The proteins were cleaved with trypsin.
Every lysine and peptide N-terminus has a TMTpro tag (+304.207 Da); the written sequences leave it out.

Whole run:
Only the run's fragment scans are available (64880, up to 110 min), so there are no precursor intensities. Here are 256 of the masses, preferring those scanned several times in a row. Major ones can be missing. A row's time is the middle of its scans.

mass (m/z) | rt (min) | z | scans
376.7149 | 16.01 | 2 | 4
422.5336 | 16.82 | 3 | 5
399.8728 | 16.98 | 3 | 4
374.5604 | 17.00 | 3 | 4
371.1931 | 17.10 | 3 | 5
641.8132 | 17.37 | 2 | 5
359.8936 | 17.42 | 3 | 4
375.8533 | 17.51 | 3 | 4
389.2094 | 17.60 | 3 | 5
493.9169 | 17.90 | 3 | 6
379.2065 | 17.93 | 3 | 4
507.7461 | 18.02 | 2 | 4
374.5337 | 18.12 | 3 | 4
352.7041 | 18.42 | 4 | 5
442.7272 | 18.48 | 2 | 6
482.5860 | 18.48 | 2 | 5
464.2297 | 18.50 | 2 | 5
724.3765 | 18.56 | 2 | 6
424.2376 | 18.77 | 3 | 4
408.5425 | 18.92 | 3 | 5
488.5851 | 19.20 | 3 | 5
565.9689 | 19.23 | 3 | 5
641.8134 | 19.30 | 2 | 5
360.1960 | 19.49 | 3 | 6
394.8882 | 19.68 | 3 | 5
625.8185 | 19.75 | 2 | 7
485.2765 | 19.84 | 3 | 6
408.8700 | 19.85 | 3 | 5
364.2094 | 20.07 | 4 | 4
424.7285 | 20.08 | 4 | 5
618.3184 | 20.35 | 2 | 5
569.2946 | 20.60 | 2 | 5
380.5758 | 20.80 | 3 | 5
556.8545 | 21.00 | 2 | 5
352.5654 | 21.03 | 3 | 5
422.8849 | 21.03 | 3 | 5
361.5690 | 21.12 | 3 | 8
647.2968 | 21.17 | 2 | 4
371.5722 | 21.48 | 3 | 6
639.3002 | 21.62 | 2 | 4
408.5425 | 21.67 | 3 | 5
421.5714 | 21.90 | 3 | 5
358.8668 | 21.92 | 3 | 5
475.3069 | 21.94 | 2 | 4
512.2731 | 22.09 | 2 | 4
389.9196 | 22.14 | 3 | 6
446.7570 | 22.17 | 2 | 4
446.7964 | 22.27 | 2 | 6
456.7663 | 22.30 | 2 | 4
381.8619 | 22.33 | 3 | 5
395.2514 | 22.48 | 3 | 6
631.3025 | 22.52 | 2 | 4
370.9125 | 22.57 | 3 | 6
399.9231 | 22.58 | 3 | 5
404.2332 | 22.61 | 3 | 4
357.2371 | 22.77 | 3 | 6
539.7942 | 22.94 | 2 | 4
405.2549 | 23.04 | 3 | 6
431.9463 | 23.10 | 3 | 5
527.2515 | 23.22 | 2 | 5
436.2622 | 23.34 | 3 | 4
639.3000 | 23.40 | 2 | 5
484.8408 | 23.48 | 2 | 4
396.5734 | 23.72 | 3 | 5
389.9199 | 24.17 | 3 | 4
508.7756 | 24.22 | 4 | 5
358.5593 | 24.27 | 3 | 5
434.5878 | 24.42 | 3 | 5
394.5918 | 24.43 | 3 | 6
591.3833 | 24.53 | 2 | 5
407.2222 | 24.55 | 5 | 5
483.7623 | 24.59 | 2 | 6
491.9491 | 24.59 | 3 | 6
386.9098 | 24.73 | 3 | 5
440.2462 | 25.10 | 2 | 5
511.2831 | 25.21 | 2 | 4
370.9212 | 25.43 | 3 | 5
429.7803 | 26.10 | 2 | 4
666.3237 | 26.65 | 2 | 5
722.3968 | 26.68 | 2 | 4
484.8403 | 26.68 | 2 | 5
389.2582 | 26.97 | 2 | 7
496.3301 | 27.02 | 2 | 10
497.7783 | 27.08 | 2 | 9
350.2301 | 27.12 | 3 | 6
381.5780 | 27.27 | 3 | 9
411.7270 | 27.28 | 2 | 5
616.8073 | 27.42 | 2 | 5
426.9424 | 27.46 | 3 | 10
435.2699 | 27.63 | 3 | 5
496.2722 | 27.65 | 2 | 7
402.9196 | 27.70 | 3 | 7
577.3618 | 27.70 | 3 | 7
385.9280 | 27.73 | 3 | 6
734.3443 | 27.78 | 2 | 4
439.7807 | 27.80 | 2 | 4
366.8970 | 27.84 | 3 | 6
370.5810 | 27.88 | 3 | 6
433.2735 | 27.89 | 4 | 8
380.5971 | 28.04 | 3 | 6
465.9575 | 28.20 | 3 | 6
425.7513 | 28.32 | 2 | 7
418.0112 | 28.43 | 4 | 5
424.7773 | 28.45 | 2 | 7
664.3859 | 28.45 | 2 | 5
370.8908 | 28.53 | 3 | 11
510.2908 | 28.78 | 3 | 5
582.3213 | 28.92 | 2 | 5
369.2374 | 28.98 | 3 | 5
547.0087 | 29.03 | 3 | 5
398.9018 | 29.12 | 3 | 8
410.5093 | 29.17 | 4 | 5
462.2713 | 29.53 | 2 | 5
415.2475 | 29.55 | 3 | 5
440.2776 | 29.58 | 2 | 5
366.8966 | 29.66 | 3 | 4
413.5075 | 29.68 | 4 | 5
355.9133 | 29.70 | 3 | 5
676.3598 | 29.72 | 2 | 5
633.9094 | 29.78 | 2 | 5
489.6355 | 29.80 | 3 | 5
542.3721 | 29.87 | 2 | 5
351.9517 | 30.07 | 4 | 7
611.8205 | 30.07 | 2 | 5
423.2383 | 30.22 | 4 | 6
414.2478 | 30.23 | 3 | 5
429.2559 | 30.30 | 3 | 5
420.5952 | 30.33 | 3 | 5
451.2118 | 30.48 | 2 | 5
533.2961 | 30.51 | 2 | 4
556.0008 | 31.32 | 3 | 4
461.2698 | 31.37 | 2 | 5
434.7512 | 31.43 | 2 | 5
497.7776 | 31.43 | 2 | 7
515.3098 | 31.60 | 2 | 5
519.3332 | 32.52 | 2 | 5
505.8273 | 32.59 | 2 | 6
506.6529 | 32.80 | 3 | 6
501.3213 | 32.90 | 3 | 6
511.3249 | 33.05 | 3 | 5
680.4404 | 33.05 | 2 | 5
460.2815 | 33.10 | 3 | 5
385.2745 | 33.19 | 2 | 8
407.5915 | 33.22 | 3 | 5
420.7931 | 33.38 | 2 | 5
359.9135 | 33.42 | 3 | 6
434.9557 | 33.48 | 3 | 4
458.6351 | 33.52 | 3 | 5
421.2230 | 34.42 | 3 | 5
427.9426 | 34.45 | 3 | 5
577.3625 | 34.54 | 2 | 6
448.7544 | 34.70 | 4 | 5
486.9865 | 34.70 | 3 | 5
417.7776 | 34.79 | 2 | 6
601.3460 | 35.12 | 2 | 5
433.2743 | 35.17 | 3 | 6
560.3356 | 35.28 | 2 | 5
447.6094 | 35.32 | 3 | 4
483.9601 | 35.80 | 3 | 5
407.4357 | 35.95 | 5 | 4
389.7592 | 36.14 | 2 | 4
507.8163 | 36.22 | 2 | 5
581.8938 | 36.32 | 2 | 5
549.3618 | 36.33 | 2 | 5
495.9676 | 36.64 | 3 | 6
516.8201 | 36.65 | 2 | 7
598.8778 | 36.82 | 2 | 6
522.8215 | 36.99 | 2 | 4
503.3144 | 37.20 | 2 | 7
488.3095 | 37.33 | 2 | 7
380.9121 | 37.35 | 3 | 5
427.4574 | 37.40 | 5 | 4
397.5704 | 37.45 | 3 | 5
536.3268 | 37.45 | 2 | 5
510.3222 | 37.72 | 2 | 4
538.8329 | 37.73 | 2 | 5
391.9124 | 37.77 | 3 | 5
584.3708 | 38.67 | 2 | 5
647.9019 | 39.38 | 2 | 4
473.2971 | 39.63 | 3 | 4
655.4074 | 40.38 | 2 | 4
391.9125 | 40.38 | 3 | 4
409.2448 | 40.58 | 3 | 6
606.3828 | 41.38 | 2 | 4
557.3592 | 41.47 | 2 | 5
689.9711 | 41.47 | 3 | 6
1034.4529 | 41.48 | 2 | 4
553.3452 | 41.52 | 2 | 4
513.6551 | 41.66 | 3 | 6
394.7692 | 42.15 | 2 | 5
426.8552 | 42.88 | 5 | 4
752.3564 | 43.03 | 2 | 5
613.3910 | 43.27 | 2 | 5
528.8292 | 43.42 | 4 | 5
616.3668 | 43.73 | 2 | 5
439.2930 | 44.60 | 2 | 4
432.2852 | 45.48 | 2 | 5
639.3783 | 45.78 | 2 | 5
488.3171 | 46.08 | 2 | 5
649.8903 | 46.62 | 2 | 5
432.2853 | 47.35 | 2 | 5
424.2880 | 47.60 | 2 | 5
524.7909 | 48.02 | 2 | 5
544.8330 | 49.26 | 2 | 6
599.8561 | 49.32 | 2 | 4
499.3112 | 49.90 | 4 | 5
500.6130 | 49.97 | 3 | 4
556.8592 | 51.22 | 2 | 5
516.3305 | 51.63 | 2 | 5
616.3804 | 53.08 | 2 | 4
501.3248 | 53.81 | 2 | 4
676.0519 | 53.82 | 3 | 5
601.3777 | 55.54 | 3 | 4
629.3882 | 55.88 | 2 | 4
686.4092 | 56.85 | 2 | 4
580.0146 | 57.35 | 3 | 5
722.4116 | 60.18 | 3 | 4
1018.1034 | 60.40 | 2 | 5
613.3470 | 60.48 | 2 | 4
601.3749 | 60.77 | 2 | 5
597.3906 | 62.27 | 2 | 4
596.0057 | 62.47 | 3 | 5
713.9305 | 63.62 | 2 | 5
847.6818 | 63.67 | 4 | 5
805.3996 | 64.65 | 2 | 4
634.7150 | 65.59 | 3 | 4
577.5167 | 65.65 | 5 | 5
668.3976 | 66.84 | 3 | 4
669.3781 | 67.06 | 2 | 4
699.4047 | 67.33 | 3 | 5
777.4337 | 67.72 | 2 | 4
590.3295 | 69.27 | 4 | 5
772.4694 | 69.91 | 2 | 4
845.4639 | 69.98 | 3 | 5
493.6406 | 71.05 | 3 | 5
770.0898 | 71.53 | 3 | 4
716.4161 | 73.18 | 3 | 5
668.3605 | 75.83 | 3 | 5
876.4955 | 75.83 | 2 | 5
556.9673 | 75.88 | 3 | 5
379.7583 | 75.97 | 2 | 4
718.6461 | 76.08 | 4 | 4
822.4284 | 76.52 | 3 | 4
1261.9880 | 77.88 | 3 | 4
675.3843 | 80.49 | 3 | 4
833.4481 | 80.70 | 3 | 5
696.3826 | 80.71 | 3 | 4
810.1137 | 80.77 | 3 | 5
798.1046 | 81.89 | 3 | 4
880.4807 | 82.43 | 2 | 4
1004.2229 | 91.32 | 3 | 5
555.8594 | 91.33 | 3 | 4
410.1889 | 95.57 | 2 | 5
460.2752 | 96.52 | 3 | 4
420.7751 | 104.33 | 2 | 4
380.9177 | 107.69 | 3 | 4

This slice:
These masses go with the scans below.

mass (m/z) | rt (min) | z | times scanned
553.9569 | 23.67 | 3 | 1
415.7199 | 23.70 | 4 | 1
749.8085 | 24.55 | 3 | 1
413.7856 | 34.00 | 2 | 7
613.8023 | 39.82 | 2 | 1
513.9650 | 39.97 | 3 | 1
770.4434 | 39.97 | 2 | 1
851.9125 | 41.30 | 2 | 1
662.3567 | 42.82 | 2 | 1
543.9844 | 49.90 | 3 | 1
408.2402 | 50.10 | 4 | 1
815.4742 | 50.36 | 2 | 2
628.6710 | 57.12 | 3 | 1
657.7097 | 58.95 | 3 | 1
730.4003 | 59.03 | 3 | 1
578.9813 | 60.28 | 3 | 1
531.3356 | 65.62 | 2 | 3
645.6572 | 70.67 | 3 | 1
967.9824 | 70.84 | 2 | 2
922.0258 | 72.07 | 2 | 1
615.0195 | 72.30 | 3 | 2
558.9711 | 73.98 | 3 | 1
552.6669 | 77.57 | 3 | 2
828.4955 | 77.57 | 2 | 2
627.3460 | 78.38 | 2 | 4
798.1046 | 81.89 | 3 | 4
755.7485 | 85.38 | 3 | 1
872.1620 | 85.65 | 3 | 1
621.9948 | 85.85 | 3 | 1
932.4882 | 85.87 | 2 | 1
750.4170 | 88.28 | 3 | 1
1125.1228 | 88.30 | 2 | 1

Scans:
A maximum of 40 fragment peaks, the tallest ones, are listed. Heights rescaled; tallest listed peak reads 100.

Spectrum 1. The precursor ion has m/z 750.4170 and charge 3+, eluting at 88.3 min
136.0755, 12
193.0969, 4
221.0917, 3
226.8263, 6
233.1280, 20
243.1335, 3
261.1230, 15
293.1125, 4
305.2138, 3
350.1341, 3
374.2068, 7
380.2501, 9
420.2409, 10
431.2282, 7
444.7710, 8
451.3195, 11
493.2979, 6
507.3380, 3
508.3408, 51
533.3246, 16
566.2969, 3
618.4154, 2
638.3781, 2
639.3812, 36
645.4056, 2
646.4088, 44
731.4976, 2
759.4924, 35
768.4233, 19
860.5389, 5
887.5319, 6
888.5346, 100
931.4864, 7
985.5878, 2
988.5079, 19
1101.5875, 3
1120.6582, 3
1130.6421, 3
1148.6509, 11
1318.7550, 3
Identified fragments:
  451.3195 y1+ +K
  508.3408 y2+ +G
  639.3812 y3+ +M
  768.4233 y4+ +E
  931.4864 y5+ +Y
  988.5079 y6+ +G
  1101.5875 y7+ +L
  420.2409 b1+ +D
  533.3246 b2+ +I
  646.4088 b3+ +L
  759.4924 b4+ +L
  888.5346 b5+ +E
  985.5878 b6+ +P
  1148.6509 b7+ +Y
  1318.7550 b9+ +LG
  1130.6421 b7-H2O+
  618.4154 a3+
  731.4976 a4+
  860.5389 a5+
  1120.6582 a7+
  193.0969 int(GY-CO)
  221.0917 int(GY)
  233.1280 int(PY-CO)
  243.1335 int(LE)
  261.1230 int(PY)
  293.1125 int(YE)
  350.1341 int(GYE)
  374.2068 int(PYL)
  431.2282 int(PYLG)
  136.0755 Y immonium
  305.2138 whole tag
Interpretation: DILLEPYLGYEMGK (confidence 99%)

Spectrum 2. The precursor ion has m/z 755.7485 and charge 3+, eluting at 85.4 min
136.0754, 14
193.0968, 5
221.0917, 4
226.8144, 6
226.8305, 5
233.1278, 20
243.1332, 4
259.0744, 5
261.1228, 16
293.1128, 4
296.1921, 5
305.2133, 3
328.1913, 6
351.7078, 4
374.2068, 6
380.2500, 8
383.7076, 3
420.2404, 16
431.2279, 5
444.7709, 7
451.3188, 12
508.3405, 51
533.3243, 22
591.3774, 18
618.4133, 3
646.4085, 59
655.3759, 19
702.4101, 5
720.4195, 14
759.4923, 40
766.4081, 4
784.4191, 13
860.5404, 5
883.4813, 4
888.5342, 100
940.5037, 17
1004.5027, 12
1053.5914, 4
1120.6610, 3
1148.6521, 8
Relative to scan 1, the neutral mass is about 15.99 Da heavier. Shared peaks include that scan's b1+, b2+, b3+, b4+, b5+, b7+, y1+ and y2+. Shifted by that mass: scan 1's y3+ to 655.3759, y4+ to 784.4191, y6+ to 1004.5027.
Identified fragments:
  451.3188 y1+ +K
  508.3405 y2+ +G
  655.3759 y3+ +M(ox)
  328.1913 y3++
  784.4191 y4+ +E
  1004.5027 y6+ +GY
  420.2404 b1+ +D
  533.3243 b2+ +I
  646.4085 b3+ +L
  759.4923 b4+ +L
  888.5342 b5+ +E
  1148.6521 b7+ +PY
  591.3774 y3-CH4SO+
  296.1921 y3-CH4SO++
  720.4195 y4-CH4SO+
  766.4081 y4-H2O+
  383.7076 y4-H2O++
  883.4813 y5-CH4SO+
  940.5037 y6-CH4SO+
  1053.5914 y7-CH4SO+
  618.4133 a3+
  860.5404 a5+
  1120.6610 a7+
  193.0968 int(GY-CO)
  221.0917 int(GY)
  233.1278 int(PY-CO)
  243.1332 int(LE)
  261.1228 int(PY)
  293.1128 int(YE)
  374.2068 int(PYL)
  431.2279 int(PYLG)
  136.0754 Y immonium
  305.2133 whole tag
Interpretation: DILLEPYLGYEM(ox)GK (confidence 99%)

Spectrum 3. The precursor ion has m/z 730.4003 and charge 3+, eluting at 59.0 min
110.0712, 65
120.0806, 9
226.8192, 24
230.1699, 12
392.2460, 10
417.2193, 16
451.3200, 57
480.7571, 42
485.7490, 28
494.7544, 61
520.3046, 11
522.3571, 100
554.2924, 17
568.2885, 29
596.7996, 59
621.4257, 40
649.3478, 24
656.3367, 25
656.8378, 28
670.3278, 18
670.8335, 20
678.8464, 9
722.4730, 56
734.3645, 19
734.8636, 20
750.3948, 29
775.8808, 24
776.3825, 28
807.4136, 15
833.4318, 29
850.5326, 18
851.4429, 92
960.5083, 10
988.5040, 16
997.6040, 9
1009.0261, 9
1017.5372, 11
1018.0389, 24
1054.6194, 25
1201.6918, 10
Identified fragments:
  451.3200 y1+ +K
  522.3571 y2+ +A
  621.4257 y3+ +V
  722.4730 y4+ +T
  850.5326 y5+ +Q
  997.6040 y6+ +F
  1054.6194 y7+ +G
  1201.6918 y8+ +F
  392.2460 b1+ +S
  520.3046 b2+ +Q
  649.3478 b3+ +E
  750.3948 b4+ +T
  851.4429 b5+ +T
  988.5040 b6+ +H
  494.7544 b6++
  568.2885 b7++ +F
  596.7996 b8++ +G
  670.3278 b9++ +F
  734.3645 b10++ +Q
  833.4318 b5-H2O+
  485.7490 b6-H2O++
  775.8808 b11-H2O++
  960.5083 a6+
  110.0712 H immonium
  120.0806 F immonium
  670.8335 b9++ 13C
  734.8636 b10++ 13C
  776.3825 b11-H2O++ 13C
Interpretation: SQETTHFGFQTVAK (confidence 99%)

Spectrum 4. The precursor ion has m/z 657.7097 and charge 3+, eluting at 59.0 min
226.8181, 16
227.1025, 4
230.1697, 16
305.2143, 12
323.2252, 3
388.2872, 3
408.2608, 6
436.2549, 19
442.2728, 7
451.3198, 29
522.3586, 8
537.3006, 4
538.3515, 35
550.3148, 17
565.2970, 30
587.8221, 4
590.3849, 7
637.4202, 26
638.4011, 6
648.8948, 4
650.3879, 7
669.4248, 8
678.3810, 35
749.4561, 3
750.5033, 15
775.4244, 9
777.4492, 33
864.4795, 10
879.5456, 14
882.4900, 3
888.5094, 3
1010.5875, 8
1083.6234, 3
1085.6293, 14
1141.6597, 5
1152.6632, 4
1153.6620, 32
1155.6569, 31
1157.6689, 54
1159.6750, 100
Identified fragments:
  451.3198 y1+ +K
  522.3586 y2+ +A
  669.4248 y3+ +F
  550.3148 b3+ +SSA
  775.4244 b5+ +PQ
  888.5094 b6+ +L
  305.2143 whole tag
Interpretation: SSAPQLTNAQFAK (confidence 90%)

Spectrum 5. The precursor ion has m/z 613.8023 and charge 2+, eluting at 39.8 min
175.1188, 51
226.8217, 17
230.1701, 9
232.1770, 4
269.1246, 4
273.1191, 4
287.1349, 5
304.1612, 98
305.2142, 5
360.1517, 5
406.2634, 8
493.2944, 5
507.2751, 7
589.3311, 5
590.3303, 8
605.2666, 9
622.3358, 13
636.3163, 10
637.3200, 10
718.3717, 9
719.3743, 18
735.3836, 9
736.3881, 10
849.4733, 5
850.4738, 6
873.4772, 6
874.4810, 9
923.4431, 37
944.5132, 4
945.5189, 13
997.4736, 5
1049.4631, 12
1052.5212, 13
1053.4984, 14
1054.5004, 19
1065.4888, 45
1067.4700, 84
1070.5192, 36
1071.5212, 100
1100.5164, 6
Identified fragments:
  175.1188 y1+ +R
  304.1612 y2+ +E
  605.2666 y4+ +WD
  406.2634 b1+ +T
  493.2944 b2+ +S
  622.3358 b3+ +E
  923.4431 b5+ +WD
  287.1349 y2-NH3+
  305.2142 whole tag
Interpretation: TSEWDER (confidence 99%)
Likely interfering peptide: SDEVLSDR (2+), giving b2+ 507.2751, y5+ 589.3311, b3+ 636.3163, y6+ 718.3717, b4+ 735.3836

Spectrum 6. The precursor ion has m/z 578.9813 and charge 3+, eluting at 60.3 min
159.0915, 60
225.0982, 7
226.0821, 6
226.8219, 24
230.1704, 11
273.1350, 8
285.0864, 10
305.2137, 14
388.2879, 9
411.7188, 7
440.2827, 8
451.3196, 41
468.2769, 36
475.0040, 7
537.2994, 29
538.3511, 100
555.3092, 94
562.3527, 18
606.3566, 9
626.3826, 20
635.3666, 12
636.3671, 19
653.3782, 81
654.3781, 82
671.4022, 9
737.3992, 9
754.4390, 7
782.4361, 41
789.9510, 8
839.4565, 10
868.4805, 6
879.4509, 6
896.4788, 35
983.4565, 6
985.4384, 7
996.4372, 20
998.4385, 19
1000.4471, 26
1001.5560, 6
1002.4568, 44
Identified fragments:
  451.3196 y1+ +K
  538.3511 y2+ +S
  653.3782 y3+ +D
  839.4565 y4+ +W
  468.2769 b1+ +Y
  555.3092 b2+ +S
  654.3781 b3+ +V
  782.4361 b4+ +Q
  896.4788 b5+ +N
  635.3666 y3-H2O+
  411.7188 y4-NH3++
  537.2994 b2-H2O+
  636.3671 b3-H2O+
  879.4509 b5-NH3+
  440.2827 a1+
  626.3826 a3+
  754.4390 a4+
  868.4805 a5+
  159.0915 W immonium
  305.2137 whole tag
Interpretation: YSVQNWDSK (confidence 99%)

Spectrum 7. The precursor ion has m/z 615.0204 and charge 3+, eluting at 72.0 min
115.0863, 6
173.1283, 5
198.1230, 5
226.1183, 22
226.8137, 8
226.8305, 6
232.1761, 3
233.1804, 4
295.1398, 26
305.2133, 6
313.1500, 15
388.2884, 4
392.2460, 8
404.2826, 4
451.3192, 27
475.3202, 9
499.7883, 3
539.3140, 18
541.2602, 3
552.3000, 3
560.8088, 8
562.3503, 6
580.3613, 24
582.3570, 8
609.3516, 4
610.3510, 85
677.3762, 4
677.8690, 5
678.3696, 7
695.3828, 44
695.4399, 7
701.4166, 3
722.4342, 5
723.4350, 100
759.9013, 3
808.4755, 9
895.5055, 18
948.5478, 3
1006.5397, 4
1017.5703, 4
Identified fragments:
  451.3192 y1+ +K
  580.3613 y2+ +E
  695.3828 y3+ +D
  808.4755 y4+ +I
  895.5055 y5+ +S
  560.8088 y7++ +PQ
  392.2460 b1+ +S
  539.3140 b2+ +F
  610.3510 b3+ +A
  723.4350 b4+ +L
  948.5478 b6+ +PQ
  562.3503 y2-H2O+
  677.3762 y3-H2O+
  1006.5397 y6-NH3+
  552.3000 y7-NH3++
  1017.5703 b7-H2O+
  582.3570 a3+
  695.4399 a4+
  198.1230 int(PQ-CO)
  226.1183 int(PQ)
  295.1398 int(PQS-H2O)
  313.1500 int(PQS)
  541.2602 int(PQSID)
  305.2133 whole tag
Interpretation: SFALPQSIDEK (confidence 99%)

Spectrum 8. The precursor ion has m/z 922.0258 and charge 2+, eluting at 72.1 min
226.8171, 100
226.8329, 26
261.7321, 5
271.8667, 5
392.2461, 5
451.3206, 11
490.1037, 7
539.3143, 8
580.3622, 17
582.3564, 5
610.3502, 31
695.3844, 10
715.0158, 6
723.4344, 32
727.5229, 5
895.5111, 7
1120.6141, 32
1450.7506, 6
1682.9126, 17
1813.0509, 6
The same neutral mass as scan 7, at another charge and at about the same time. The peaks in common include that scan's b1+, b2+, b3+, b4+, y1+, y2+, y3+ and y5+.
Identified fragments:
  451.3206 y1+ +K
  580.3622 y2+ +E
  695.3844 y3+ +D
  895.5111 y5+ +SI
  1120.6141 y7+ +PQ
  392.2461 b1+ +S
  539.3143 b2+ +F
  610.3502 b3+ +A
  723.4344 b4+ +L
  582.3564 a3+
Interpretation: SFALPQSIDEK (confidence 99%)

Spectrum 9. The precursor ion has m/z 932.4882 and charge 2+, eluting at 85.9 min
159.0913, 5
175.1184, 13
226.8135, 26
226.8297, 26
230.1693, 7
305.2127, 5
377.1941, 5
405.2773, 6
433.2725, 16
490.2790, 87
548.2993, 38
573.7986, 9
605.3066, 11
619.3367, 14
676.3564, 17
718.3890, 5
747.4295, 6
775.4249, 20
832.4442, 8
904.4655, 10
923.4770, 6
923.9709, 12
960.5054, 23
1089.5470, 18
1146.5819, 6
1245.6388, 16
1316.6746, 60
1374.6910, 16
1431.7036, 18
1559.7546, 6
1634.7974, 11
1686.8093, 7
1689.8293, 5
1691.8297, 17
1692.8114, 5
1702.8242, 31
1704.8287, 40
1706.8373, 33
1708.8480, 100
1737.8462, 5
Identified fragments:
  175.1184 y1+ +R
  377.1941 y3+ +MA
  490.2790 y4+ +L
  605.3066 y5+ +D
  718.3890 y6+ +I
  904.4655 y7+ +W
  1089.5470 y9+ +GQ
  1245.6388 y11+ +GV
  1316.6746 y12+ +A
  1431.7036 y13+ +D
  433.2725 b1+ +Q
  548.2993 b2+ +D
  619.3367 b3+ +A
  676.3564 b4+ +G
  775.4249 b5+ +V
  832.4442 b6+ +G
  960.5054 b7+ +Q
  1146.5819 b8+ +W
  1374.6910 b10+ +ID
  405.2773 a1+
  747.4295 a5+
  923.4770 p-H2O++
  923.9709 p-NH3++
  159.0913 W immonium
  305.2127 whole tag
Interpretation: QDAGVGQWIDLMAR (confidence 99%)

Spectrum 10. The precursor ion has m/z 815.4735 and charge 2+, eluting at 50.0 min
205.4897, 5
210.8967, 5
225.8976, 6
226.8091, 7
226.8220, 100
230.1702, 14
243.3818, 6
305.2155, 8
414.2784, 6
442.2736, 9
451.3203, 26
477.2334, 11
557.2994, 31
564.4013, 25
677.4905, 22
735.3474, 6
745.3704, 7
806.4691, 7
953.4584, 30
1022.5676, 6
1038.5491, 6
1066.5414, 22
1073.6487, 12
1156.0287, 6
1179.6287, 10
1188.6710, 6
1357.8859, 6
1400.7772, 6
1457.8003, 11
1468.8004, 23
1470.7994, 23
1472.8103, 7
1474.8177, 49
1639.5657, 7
Identified fragments:
  451.3203 y1+ +K
  564.4013 y2+ +L
  677.4905 y3+ +L
  1073.6487 y6+ +MQH
  1188.6710 y7+ +D
  442.2736 b1+ +H
  557.2994 b2+ +D
  953.4584 b5+ +MQH
  477.2334 b5++
  1066.5414 b6+ +L
  1179.6287 b7+ +L
  414.2784 a1+
  1038.5491 a6+
  806.4691 p-H2O++
  305.2155 whole tag
Interpretation: HDMQHLLK (confidence 99%)

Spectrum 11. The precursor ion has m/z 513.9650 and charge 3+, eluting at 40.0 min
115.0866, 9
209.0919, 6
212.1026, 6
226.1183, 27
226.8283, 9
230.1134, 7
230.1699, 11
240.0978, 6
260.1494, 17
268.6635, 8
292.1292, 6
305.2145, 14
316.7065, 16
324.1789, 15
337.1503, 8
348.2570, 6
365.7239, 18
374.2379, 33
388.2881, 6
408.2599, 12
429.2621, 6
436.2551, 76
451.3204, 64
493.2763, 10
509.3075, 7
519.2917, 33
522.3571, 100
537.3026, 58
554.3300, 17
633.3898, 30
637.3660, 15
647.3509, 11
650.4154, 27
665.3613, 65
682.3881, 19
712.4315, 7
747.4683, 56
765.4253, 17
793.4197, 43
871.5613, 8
Identified fragments:
  451.3204 y1+ +K
  522.3571 y2+ +A
  650.4154 y3+ +Q
  747.4683 y4+ +P
  374.2379 y4++
  436.2551 b1+ +M
  537.3026 b2+ +T
  665.3613 b3+ +Q
  793.4197 b4+ +Q
  633.3898 y3-NH3+
  365.7239 y4-NH3++
  519.2917 b2-H2O+
  647.3509 b3-H2O+
  408.2599 a1+
  509.3075 a2+
  637.3660 a3+
  765.4253 a4+
  212.1026 int(TQ-H2O)
  226.1183 int(QP)
  230.1134 int(TQ)
  305.2145 whole tag
Interpretation: MTQQPQAK (confidence 99%)

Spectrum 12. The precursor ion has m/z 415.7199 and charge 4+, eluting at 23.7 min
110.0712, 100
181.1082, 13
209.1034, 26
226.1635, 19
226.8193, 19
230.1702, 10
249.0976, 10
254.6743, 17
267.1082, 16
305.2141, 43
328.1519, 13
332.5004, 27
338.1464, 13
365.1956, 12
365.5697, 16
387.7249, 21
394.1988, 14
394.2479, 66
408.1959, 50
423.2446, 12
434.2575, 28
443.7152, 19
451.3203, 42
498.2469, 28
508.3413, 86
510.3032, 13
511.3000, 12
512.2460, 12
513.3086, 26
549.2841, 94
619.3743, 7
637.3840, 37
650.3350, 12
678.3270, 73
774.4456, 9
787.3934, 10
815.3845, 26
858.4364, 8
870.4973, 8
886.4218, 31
Identified fragments:
  451.3203 y1+ +K
  226.1635 y1++
  508.3413 y2+ +G
  254.6743 y2++
  637.3840 y3+ +E
  774.4456 y4+ +H
  387.7249 y4++
  423.2446 y5++ +A
  434.2575 b1+ +E
  549.2841 b2+ +D
  678.3270 b3+ +E
  815.3845 b4+ +H
  408.1959 b4++
  886.4218 b5+ +A
  443.7152 b5++
  512.2460 b6++ +H
  619.3743 y3-H2O+
  650.3350 a3+
  787.3934 a4+
  181.1082 int(HA-CO)
  209.1034 int(HA)
  249.0976 int(EH-H2O)
  267.1082 int(EH)
  338.1464 int(EHA)
  110.0712 H immonium
  305.2141 whole tag
Interpretation: EDEHAHEGK (confidence 99%)

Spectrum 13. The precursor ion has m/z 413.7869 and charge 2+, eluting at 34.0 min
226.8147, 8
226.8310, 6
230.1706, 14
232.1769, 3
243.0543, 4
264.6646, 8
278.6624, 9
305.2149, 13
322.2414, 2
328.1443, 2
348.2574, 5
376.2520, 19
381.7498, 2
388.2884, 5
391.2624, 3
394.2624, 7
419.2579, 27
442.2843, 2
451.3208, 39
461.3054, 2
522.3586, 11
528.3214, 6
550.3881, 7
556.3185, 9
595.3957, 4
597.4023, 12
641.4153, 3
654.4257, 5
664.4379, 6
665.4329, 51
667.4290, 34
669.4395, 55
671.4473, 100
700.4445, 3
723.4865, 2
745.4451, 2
Identified fragments: none
Interpretation: not identified

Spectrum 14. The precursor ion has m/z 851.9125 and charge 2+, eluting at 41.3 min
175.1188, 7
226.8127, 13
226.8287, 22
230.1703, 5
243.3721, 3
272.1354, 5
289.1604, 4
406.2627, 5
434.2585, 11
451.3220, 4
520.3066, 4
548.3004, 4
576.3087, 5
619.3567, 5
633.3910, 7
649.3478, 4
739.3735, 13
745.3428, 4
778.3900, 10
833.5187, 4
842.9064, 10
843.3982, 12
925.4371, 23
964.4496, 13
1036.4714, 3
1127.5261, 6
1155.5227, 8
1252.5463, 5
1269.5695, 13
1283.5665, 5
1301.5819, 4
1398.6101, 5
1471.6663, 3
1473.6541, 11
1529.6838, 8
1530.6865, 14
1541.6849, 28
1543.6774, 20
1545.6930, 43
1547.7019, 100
Identified fragments:
  175.1188 y1+ +R
  289.1604 y3+ +GG
  576.3087 y6+ +SSL
  739.3735 y7+ +Y
  925.4371 y9+ +GE
  1155.5227 y11+ +TE
  1269.5695 y12+ +N
  434.2585 b1+ +E
  548.3004 b2+ +N
  649.3478 b3+ +T
  778.3900 b4+ +E
  964.4496 b6+ +GE
  1127.5261 b7+ +Y
  1301.5819 b9+ +SS
  272.1354 y3-NH3+
  1036.4714 y10-H2O+
  1252.5463 y12-NH3+
  1283.5665 b9-H2O+
  406.2627 a1+
  520.3066 a2+
  842.9064 p-H2O++
  843.3982 p-NH3++
Interpretation: ENTEGEYSSLGGR (confidence 99%)

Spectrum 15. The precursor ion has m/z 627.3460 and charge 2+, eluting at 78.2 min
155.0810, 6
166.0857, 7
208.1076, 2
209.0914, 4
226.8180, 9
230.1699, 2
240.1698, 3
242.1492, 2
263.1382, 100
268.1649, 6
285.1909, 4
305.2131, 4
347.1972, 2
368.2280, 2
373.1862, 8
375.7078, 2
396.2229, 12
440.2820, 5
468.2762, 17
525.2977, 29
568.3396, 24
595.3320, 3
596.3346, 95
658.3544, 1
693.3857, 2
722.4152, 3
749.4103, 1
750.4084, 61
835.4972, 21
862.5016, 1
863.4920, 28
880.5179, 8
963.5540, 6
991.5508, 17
Identified fragments:
  166.0857 y1+ +F
  263.1382 y2+ +P
  658.3544 y6+
  468.2762 b1+ +Y
  525.2977 b2+ +G
  596.3346 b3+ +A
  693.3857 b4+ +P
  750.4084 b5+ +G
  863.4920 b6+ +L
  991.5508 b7+ +Q
  373.1862 y3-H2O+
  440.2820 a1+
  568.3396 a3+
  722.4152 a5+
  835.4972 a6+
  963.5540 a7+
  155.0810 int(PG)
  242.1492 int(LQ)
  268.1649 int(PGL)
  396.2229 int(PGLQ)
  305.2131 whole tag
Interpretation: YGAPGLQPF (confidence 99%)

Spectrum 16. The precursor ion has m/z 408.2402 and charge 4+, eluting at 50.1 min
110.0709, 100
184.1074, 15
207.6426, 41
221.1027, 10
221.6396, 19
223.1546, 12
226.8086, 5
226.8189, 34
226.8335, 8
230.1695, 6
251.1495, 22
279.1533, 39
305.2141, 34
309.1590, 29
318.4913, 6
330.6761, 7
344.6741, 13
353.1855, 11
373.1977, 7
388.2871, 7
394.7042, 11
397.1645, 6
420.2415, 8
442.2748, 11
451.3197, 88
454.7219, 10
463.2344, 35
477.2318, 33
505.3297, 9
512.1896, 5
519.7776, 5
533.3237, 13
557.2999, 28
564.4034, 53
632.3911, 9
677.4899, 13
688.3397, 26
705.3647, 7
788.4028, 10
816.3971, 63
The same neutral mass as scan 10, at another charge and at about the same time. Shared peaks include scan 10's b1+, b2+, b5++, y1+, y2+ and y3+.
Identified fragments:
  451.3197 y1+ +K
  564.4034 y2+ +L
  677.4899 y3+ +L
  442.2748 b1+ +H
  221.6396 b1++
  557.2999 b2+ +D
  279.1533 b2++
  688.3397 b3+ +M
  344.6741 b3++
  816.3971 b4+ +Q
  477.2318 b5++ +H
  318.4913 b5+++
  788.4028 a4+
  223.1546 int(HL-CO)
  251.1495 int(HL)
  397.1645 int(MQH)
  512.1896 int(DMQH)
  110.0709 H immonium
  305.2141 whole tag
Interpretation: HDMQHLLK (confidence 99%)

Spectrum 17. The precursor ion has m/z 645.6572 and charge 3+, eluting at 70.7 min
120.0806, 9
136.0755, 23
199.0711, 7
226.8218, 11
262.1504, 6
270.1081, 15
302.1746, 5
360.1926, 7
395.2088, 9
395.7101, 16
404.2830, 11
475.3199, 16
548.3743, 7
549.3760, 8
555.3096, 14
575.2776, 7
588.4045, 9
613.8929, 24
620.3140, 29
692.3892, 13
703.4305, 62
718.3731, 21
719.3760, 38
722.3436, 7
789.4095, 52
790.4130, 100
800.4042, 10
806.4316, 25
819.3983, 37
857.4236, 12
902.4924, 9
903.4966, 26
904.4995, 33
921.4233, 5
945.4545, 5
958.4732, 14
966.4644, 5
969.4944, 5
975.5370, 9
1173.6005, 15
Identified fragments:
  262.1504 y2+ +SR
  575.2776 y5+ +SPE
  722.3436 y6+ +F
  819.3983 y7+ +P
  966.4644 y8+ +F
  692.3892 b4+
  806.4316 b5+ +N
  969.4944 b6+ +Y
  789.4095 b5-NH3+
  120.0806 F immonium
  136.0755 Y immonium
Interpretation: NTTANYFPFSPESR (confidence 99%)

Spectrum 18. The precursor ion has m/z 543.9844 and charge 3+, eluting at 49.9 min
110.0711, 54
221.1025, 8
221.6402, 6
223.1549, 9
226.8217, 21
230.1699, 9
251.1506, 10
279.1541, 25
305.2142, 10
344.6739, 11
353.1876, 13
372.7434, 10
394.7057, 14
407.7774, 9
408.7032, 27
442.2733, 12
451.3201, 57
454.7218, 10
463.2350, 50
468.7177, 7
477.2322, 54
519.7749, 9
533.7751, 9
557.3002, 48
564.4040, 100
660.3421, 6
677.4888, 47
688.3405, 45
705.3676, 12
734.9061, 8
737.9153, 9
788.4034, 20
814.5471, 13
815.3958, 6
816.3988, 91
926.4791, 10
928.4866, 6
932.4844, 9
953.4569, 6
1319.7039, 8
Same neutral mass as scan 16, at another charge and at about the same time. The peaks in common include that scan's b2++, b3+, b3++, b4+, b5++, y1+, y2+ and y3+.
Identified fragments:
  451.3201 y1+ +K
  564.4040 y2+ +L
  677.4888 y3+ +L
  814.5471 y4+ +H
  407.7774 y4++
  442.2733 b1+ +H
  221.6402 b1++
  557.3002 b2+ +D
  279.1541 b2++
  688.3405 b3+ +M
  344.6739 b3++
  816.3988 b4+ +Q
  408.7032 b4++
  953.4569 b5+ +H
  477.2322 b5++
  533.7751 b6++ +L
  468.7177 b5-NH3++
  660.3421 a3+
  788.4034 a4+
  223.1549 int(HL-CO)
  251.1506 int(HL)
  110.0711 H immonium
  305.2142 whole tag
Interpretation: HDMQHLLK (confidence 99%)

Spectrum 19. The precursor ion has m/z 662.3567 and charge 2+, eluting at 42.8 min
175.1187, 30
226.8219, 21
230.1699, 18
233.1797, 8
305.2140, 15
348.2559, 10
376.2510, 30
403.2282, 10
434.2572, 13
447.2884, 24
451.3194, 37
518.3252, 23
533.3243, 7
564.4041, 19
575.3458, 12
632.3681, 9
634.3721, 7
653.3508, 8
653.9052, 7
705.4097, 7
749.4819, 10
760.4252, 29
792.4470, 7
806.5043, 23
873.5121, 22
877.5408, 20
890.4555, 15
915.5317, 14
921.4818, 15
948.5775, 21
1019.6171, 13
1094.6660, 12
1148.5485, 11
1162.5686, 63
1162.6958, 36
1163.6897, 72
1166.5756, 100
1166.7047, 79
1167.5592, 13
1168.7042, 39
Identified fragments:
  175.1187 y1+ +R
  403.2282 y3+ +ID
  890.4555 y8+
  434.2572 b1+ +E
  533.3243 b2+ +V
  634.3721 b3+ +T
  705.4097 b4+ +A
  792.4470 b5+ +S
  921.4818 b6+ +E
  653.3508 p-H2O++
  305.2140 whole tag
Interpretation: EVTASEIDR (confidence 90%)
Likely interfering peptide: AAAGGQLK (2+), giving b2+ 447.2884, y1+ 451.3194, b3+ 518.3252, y2+ 564.4041, b4+ 575.3458, b5+ 632.3681, y4+ 749.4819, b6+ 760.4252, y5+ 806.5043, b7+ 873.5121, y6+ 877.5408, y7+ 948.5775

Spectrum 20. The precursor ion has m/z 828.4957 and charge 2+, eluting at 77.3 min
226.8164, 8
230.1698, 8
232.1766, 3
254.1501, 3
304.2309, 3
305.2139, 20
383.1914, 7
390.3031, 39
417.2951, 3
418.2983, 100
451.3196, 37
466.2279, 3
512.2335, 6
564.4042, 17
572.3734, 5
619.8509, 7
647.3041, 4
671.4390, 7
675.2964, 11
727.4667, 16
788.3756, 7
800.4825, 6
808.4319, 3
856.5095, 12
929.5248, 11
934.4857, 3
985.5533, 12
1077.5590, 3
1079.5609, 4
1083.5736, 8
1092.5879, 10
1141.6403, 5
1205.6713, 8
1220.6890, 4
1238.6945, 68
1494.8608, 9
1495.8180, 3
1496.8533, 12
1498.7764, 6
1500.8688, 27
Identified fragments:
  451.3196 y1+ +K
  564.4042 y2+ +I
  727.4667 y3+ +Y
  856.5095 y4+ +E
  985.5533 y5+ +E
  1141.6403 y7+ +GV
  1238.6945 y8+ +P
  619.8509 y8++
  418.2983 b1+ +L
  572.3734 b3+ +PG
  671.4390 b4+ +V
  800.4825 b5+ +E
  929.5248 b6+ +E
  1092.5879 b7+ +Y
  1205.6713 b8+ +I
  1220.6890 y8-H2O+
  390.3031 a1+
  254.1501 int(PGV)
  383.1914 int(PGVE)
  512.2335 int(PGVEE)
  675.2964 int(PGVEEY)
  305.2139 whole tag
Interpretation: LPGVEEYIK (confidence 99%)

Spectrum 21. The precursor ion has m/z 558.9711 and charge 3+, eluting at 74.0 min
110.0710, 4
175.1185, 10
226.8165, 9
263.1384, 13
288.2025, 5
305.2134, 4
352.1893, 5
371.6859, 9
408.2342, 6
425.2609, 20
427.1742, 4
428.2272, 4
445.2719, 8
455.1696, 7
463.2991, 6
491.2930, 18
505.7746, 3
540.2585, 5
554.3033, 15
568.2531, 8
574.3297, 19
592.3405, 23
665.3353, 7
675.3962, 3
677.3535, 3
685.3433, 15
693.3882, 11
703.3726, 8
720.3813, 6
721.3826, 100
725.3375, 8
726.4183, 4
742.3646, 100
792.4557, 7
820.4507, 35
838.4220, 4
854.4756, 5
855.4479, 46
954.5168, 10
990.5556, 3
Identified fragments:
  175.1185 y1+ +R
  288.2025 y2+ +I
  425.2609 y3+ +H
  554.3033 y4+ +E
  685.3433 y5+ +M
  742.3646 y6+ +G
  371.6859 y6++
  855.4479 y7+ +I
  428.2272 y7++
  954.5168 y8+ +V
  491.2930 b1+ +W
  592.3405 b2+ +T
  721.3826 b3+ +E
  820.4507 b4+ +V
  990.5556 b6+ +IG
  408.2342 y3-NH3+
  725.3375 y6-NH3+
  838.4220 y7-NH3+
  574.3297 b2-H2O+
  703.3726 b3-H2O+
  463.2991 a1+
  693.3882 a3+
  792.4557 a4+
  455.1696 int(GMEH)
  110.0710 H immonium
  305.2134 whole tag
Interpretation: WTEVIGMEHIR (confidence 99%)

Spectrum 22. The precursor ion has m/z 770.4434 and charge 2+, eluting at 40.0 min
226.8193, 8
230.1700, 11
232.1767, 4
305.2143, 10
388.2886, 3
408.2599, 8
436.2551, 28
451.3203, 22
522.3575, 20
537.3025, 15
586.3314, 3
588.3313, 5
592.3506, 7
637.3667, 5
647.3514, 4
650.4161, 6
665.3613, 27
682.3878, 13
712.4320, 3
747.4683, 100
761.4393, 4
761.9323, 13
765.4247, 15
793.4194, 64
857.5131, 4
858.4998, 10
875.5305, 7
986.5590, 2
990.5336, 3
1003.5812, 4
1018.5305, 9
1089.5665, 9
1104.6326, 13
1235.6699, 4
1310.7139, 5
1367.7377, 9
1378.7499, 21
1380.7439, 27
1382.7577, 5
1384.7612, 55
The same neutral mass as scan 11, in a different charge state and at about the same time. Shared peaks include scan 11's b1+, b2+, b3+, b4+, y1+, y2+, y3+ and y4+.
Identified fragments:
  451.3203 y1+ +K
  522.3575 y2+ +A
  650.4161 y3+ +Q
  747.4683 y4+ +P
  875.5305 y5+ +Q
  1003.5812 y6+ +Q
  1104.6326 y7+ +T
  436.2551 b1+ +M
  537.3025 b2+ +T
  665.3613 b3+ +Q
  793.4194 b4+ +Q
  1018.5305 b6+ +PQ
  1089.5665 b7+ +A
  858.4998 y5-NH3+
  986.5590 y6-NH3+
  647.3514 b3-H2O+
  408.2599 a1+
  637.3667 a3+
  765.4247 a4+
  990.5336 a6+
  761.4393 p-H2O++
  761.9323 p-NH3++
  305.2143 whole tag
Interpretation: MTQQPQAK (confidence 99%)

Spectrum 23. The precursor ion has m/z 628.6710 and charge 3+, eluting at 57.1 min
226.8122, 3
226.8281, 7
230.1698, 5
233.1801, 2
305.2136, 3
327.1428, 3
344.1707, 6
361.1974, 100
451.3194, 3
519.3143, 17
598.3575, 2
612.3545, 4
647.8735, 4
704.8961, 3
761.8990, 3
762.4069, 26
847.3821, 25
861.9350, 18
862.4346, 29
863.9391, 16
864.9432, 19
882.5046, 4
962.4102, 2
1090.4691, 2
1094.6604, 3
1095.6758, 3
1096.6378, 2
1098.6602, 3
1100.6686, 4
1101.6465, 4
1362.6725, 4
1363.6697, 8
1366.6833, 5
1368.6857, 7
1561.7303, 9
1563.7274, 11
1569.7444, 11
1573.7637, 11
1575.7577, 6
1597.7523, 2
Identified fragments:
  361.1974 y2+ +WR
  847.3821 y6+
  962.4102 y7+ +D
  1090.4691 y8+ +Q
  519.3143 b4++
  612.3545 b5++ +W
  647.8735 b6++ +A
  704.8961 b7++ +N
  762.4069 b8++ +D
  344.1707 y2-NH3+
  305.2136 whole tag
Interpretation: GKQDWANDWR (confidence 99%)

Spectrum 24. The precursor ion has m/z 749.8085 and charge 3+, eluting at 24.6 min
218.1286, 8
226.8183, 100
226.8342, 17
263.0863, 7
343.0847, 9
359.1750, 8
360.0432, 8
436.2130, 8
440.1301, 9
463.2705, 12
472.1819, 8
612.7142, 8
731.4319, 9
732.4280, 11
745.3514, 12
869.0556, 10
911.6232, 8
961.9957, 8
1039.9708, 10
Identified fragments: none
Interpretation: unidentified

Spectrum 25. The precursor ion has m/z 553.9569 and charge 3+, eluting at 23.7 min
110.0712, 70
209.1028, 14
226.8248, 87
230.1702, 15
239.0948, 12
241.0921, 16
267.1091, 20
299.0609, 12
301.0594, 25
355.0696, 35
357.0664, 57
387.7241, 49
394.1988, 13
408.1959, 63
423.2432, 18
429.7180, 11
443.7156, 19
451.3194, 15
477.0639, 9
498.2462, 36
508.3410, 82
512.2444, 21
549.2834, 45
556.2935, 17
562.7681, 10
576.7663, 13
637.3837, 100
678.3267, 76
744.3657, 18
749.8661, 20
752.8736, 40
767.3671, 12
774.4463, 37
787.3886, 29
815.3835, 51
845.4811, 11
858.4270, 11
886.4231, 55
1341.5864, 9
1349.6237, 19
Same neutral mass as scan 12, in a different charge state and at about the same time. Recurring here: that scan's b5++, b6++, y1+, y2+, y3+, y4+, y4++ and y5++.
Identified fragments:
  451.3194 y1+ +K
  508.3410 y2+ +G
  637.3837 y3+ +E
  774.4463 y4+ +H
  387.7241 y4++
  845.4811 y5+ +A
  423.2432 y5++
  556.2935 y7++ +EH
  549.2834 b2+ +ED
  678.3267 b3+ +E
  815.3835 b4+ +H
  408.1959 b4++
  886.4231 b5+ +A
  443.7156 b5++
  512.2444 b6++ +H
  576.7663 b7++ +E
  787.3886 a4+
  858.4270 a5+
  209.1028 int(HA)
  267.1091 int(EH)
  110.0712 H immonium
Interpretation: EDEHAHEGK (confidence 99%)

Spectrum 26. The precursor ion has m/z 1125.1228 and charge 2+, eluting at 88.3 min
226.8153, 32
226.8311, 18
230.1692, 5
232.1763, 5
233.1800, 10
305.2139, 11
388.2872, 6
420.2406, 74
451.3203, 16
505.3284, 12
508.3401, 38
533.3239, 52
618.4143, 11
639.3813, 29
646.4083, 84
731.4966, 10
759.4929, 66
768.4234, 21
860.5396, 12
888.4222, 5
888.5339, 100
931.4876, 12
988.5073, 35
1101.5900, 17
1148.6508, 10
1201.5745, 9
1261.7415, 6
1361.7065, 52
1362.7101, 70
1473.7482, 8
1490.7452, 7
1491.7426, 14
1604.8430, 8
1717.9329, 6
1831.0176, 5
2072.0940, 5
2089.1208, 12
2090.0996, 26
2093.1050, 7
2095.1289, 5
Same neutral mass as scan 1, at another charge and at about the same time. The peaks in common include that scan's b7+, y1+, y2+, y3+, y4+, y5+, y6+ and y7+.
Identified fragments:
  451.3203 y1+ +K
  508.3401 y2+ +G
  639.3813 y3+ +M
  768.4234 y4+ +E
  931.4876 y5+ +Y
  988.5073 y6+ +G
  1101.5900 y7+ +L
  1361.7065 y9+ +PY
  1490.7452 y10+ +E
  420.2406 b1+ +D
  533.3239 b2+ +I
  646.4083 b3+ +L
  759.4929 b4+ +L
  888.5339 b5+ +E
  1148.6508 b7+ +PY
  1261.7415 b8+ +L
  505.3284 a2+
  618.4143 a3+
  731.4966 a4+
  860.5396 a5+
  305.2139 whole tag
  1362.7101 y9+ 13C
Interpretation: DILLEPYLGYEMGK (confidence 99%)

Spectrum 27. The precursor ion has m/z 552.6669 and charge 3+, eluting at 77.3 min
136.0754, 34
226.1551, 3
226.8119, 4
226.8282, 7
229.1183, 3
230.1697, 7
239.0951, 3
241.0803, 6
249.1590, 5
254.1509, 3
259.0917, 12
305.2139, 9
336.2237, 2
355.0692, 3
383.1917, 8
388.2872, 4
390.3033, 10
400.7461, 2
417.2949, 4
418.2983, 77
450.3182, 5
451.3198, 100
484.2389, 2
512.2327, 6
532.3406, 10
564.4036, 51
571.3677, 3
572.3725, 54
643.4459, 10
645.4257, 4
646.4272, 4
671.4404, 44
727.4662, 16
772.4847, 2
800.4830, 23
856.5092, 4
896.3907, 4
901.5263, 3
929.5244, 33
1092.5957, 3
The same neutral mass as scan 20, at another charge and at about the same time. The peaks in common include scan 20's b4+, b5+, b6+, b7+, y1+, y2+, y3+ and y4+.
Identified fragments:
  451.3198 y1+ +K
  564.4036 y2+ +I
  727.4662 y3+ +Y
  856.5092 y4+ +E
  418.2983 b1+ +L
  572.3725 b3+ +PG
  671.4404 b4+ +V
  800.4830 b5+ +E
  929.5244 b6+ +E
  1092.5957 b7+ +Y
  390.3033 a1+
  643.4459 a4+
  772.4847 a5+
  901.5263 a6+
  229.1183 int(VE)
  241.0803 int(EE-H2O)
  254.1509 int(PGV)
  259.0917 int(EE)
  383.1917 int(PGVE)
  512.2327 int(PGVEE)
  136.0754 Y immonium
  305.2139 whole tag
Interpretation: LPGVEEYIK (confidence 99%)

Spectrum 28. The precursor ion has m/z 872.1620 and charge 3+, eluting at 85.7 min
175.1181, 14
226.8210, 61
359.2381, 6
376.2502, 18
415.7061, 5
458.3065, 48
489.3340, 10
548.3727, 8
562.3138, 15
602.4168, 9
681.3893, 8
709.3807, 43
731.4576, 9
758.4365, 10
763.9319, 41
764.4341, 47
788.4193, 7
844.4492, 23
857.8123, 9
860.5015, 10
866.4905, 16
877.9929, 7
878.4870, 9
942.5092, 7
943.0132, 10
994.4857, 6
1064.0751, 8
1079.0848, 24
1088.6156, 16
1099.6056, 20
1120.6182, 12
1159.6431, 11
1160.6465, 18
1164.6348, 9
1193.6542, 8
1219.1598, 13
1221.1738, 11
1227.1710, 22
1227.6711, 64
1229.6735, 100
Identified fragments:
  175.1181 y1+ +R
  359.2381 y3+ +AI
  458.3065 y4+ +V
  788.4193 y7+ +SQD
  1099.6056 y10+ +PLT
  763.9319 y14++
  877.9929 y16++ +LD
  942.5092 y17++ +E
  709.3807 y19+++ +LE
  376.2502 b1+ +A
  489.3340 b2+ +L
  602.4168 b3+ +L
  731.4576 b4+ +E
  860.5015 b5+ +E
  1088.6156 b7+ +LD
  758.4365 b11++
  1079.0848 b17++
  866.4905 p-NH3+++
  764.4341 y14++ 13C
  878.4870 y16++ 13C
  943.0132 y17++ 13C
Interpretation: ALLEELDLTGRPLTSQDVAIR (confidence 99%)

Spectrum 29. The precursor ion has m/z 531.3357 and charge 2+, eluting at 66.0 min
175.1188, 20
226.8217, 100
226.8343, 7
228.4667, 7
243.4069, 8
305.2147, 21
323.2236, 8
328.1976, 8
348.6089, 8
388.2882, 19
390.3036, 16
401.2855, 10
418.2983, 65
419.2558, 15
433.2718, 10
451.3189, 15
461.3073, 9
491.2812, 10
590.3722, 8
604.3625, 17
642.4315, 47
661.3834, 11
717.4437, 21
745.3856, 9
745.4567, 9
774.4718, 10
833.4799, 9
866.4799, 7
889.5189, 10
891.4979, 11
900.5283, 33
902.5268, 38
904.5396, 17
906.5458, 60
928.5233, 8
Identified fragments:
  175.1188 y1+ +R
  401.2855 y3+ +LL
  642.4315 y6+ +AIG
  491.2812 b2+ +DA
  604.3625 b3+ +I
  661.3834 b4+ +G
  774.4718 b5+ +L
  305.2147 whole tag
Interpretation: DAIGLLR (confidence 70%); LGADILR (confidence 5%); another sequence or form (confidence 25%)
More than one sequence is compatible with the scan.

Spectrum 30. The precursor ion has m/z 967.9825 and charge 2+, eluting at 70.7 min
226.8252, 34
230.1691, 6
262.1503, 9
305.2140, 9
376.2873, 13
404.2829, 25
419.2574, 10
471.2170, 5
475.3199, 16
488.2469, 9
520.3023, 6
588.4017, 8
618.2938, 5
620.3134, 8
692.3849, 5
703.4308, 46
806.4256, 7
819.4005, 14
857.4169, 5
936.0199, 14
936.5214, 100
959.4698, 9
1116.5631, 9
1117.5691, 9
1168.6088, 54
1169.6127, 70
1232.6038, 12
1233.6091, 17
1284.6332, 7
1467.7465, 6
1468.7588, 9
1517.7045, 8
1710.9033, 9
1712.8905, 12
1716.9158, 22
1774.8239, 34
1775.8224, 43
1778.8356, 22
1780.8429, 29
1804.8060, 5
Same neutral mass as scan 17, in a different charge state and at about the same time. Shared peaks include scan 17's b4+, b5+, y2+ and y7+.
Identified fragments:
  262.1503 y2+ +SR
  488.2469 y4+ +PE
  819.4005 y7+ +PFS
  419.2574 b1+ +N
  520.3023 b2+ +T
  692.3849 b4+ +TA
  806.4256 b5+ +N
  1116.5631 b7+ +YF
  471.2170 y4-NH3+
  959.4698 p-NH3++
  305.2140 whole tag
  1117.5691 b7+ 13C
Interpretation: NTTANYFPFSPESR (confidence 90%)
Likely interfering peptide: VALDPLTGPM(ox)PYQGR (2+), giving b2+ 475.3199, b3+ 588.4017, y5+ 620.3134, b4+ 703.4308, y11+ 1232.6038

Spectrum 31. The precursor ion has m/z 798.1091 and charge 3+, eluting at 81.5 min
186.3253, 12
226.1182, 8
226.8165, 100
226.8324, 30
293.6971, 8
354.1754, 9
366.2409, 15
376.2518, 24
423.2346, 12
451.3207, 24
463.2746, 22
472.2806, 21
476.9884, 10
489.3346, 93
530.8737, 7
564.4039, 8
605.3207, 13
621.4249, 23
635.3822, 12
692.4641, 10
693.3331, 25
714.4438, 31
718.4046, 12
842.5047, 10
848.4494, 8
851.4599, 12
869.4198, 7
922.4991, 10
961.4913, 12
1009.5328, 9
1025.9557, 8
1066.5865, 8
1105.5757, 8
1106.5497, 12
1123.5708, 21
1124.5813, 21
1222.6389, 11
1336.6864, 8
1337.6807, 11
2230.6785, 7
Identified fragments:
  423.2346 y3+ +TFR
  635.3822 y5+ +LV
  851.4599 y7+ +SE
  922.4991 y8+ +A
  1009.5328 y9+ +S
  1123.5708 y10+ +N
  1222.6389 y11+ +V
  1336.6864 y12+ +N
  376.2518 b1+ +A
  489.3346 b2+ +L
  714.4438 b4+ +PQ
  842.5047 b5+ +Q
  1106.5497 y10-NH3+
  354.1754 int(PQQ)
  1124.5813 y10+ 13C
  1337.6807 y12+ 13C
Interpretation: ALPQQTLNVNSASELVTFR (confidence 99%)

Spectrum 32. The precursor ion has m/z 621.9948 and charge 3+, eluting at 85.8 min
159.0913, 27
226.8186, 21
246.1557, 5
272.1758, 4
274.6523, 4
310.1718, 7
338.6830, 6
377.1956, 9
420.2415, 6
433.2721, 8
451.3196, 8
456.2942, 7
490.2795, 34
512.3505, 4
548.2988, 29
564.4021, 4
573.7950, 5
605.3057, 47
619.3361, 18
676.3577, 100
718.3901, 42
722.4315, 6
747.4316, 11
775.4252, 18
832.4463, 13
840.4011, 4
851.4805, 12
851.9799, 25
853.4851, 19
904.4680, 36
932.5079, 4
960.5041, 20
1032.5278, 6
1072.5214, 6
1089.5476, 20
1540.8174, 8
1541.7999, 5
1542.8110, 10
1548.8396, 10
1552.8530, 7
The same neutral mass as scan 9, at another charge and at about the same time. Recurring here: scan 9's b6+, b7+, y3+, y4+, y5+, y6+, y7+ and y9+.
Identified fragments:
  246.1557 y2+ +AR
  377.1956 y3+ +M
  490.2795 y4+ +L
  605.3057 y5+ +D
  718.3901 y6+ +I
  904.4680 y7+ +W
  1032.5278 y8+ +Q
  1089.5476 y9+ +G
  433.2721 b1+ +Q
  548.2988 b2+ +D
  619.3361 b3+ +A
  676.3577 b4+ +G
  775.4252 b5+ +V
  832.4463 b6+ +G
  960.5041 b7+ +Q
  1072.5214 y9-NH3+
  747.4316 a5+
  932.5079 a7+
  159.0913 W immonium
Interpretation: QDAGVGQWIDLMAR (confidence 99%)

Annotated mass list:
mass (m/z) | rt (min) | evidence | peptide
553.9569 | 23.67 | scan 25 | EDEHAHEGK
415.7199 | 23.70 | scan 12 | EDEHAHEGK
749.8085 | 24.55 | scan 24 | not assigned
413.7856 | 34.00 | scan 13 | not assigned
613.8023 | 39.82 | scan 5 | TSEWDER
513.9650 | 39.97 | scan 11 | MTQQPQAK
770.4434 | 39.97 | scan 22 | MTQQPQAK
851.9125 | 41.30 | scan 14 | ENTEGEYSSLGGR
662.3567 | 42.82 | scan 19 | EVTASEIDR
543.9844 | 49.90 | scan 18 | HDMQHLLK
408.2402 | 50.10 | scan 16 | HDMQHLLK
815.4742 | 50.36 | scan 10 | HDMQHLLK
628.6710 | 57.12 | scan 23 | GKQDWANDWR
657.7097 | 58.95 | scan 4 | SSAPQLTNAQFAK
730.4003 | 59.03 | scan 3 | SQETTHFGFQTVAK
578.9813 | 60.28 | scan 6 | YSVQNWDSK
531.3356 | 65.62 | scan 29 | DAIGLLR (uncertain)
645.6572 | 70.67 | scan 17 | NTTANYFPFSPESR
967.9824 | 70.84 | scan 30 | NTTANYFPFSPESR
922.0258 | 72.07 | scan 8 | SFALPQSIDEK
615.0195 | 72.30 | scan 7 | SFALPQSIDEK
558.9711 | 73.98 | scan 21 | WTEVIGMEHIR
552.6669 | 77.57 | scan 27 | LPGVEEYIK
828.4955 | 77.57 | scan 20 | LPGVEEYIK
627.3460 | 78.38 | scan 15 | YGAPGLQPF
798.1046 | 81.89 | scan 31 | ALPQQTLNVNSASELVTFR
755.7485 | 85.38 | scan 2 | DILLEPYLGYEM(ox)GK
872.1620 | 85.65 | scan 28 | ALLEELDLTGRPLTSQDVAIR
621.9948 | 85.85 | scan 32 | QDAGVGQWIDLMAR
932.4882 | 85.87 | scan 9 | QDAGVGQWIDLMAR
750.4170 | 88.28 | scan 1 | DILLEPYLGYEMGK
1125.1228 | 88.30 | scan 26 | DILLEPYLGYEMGK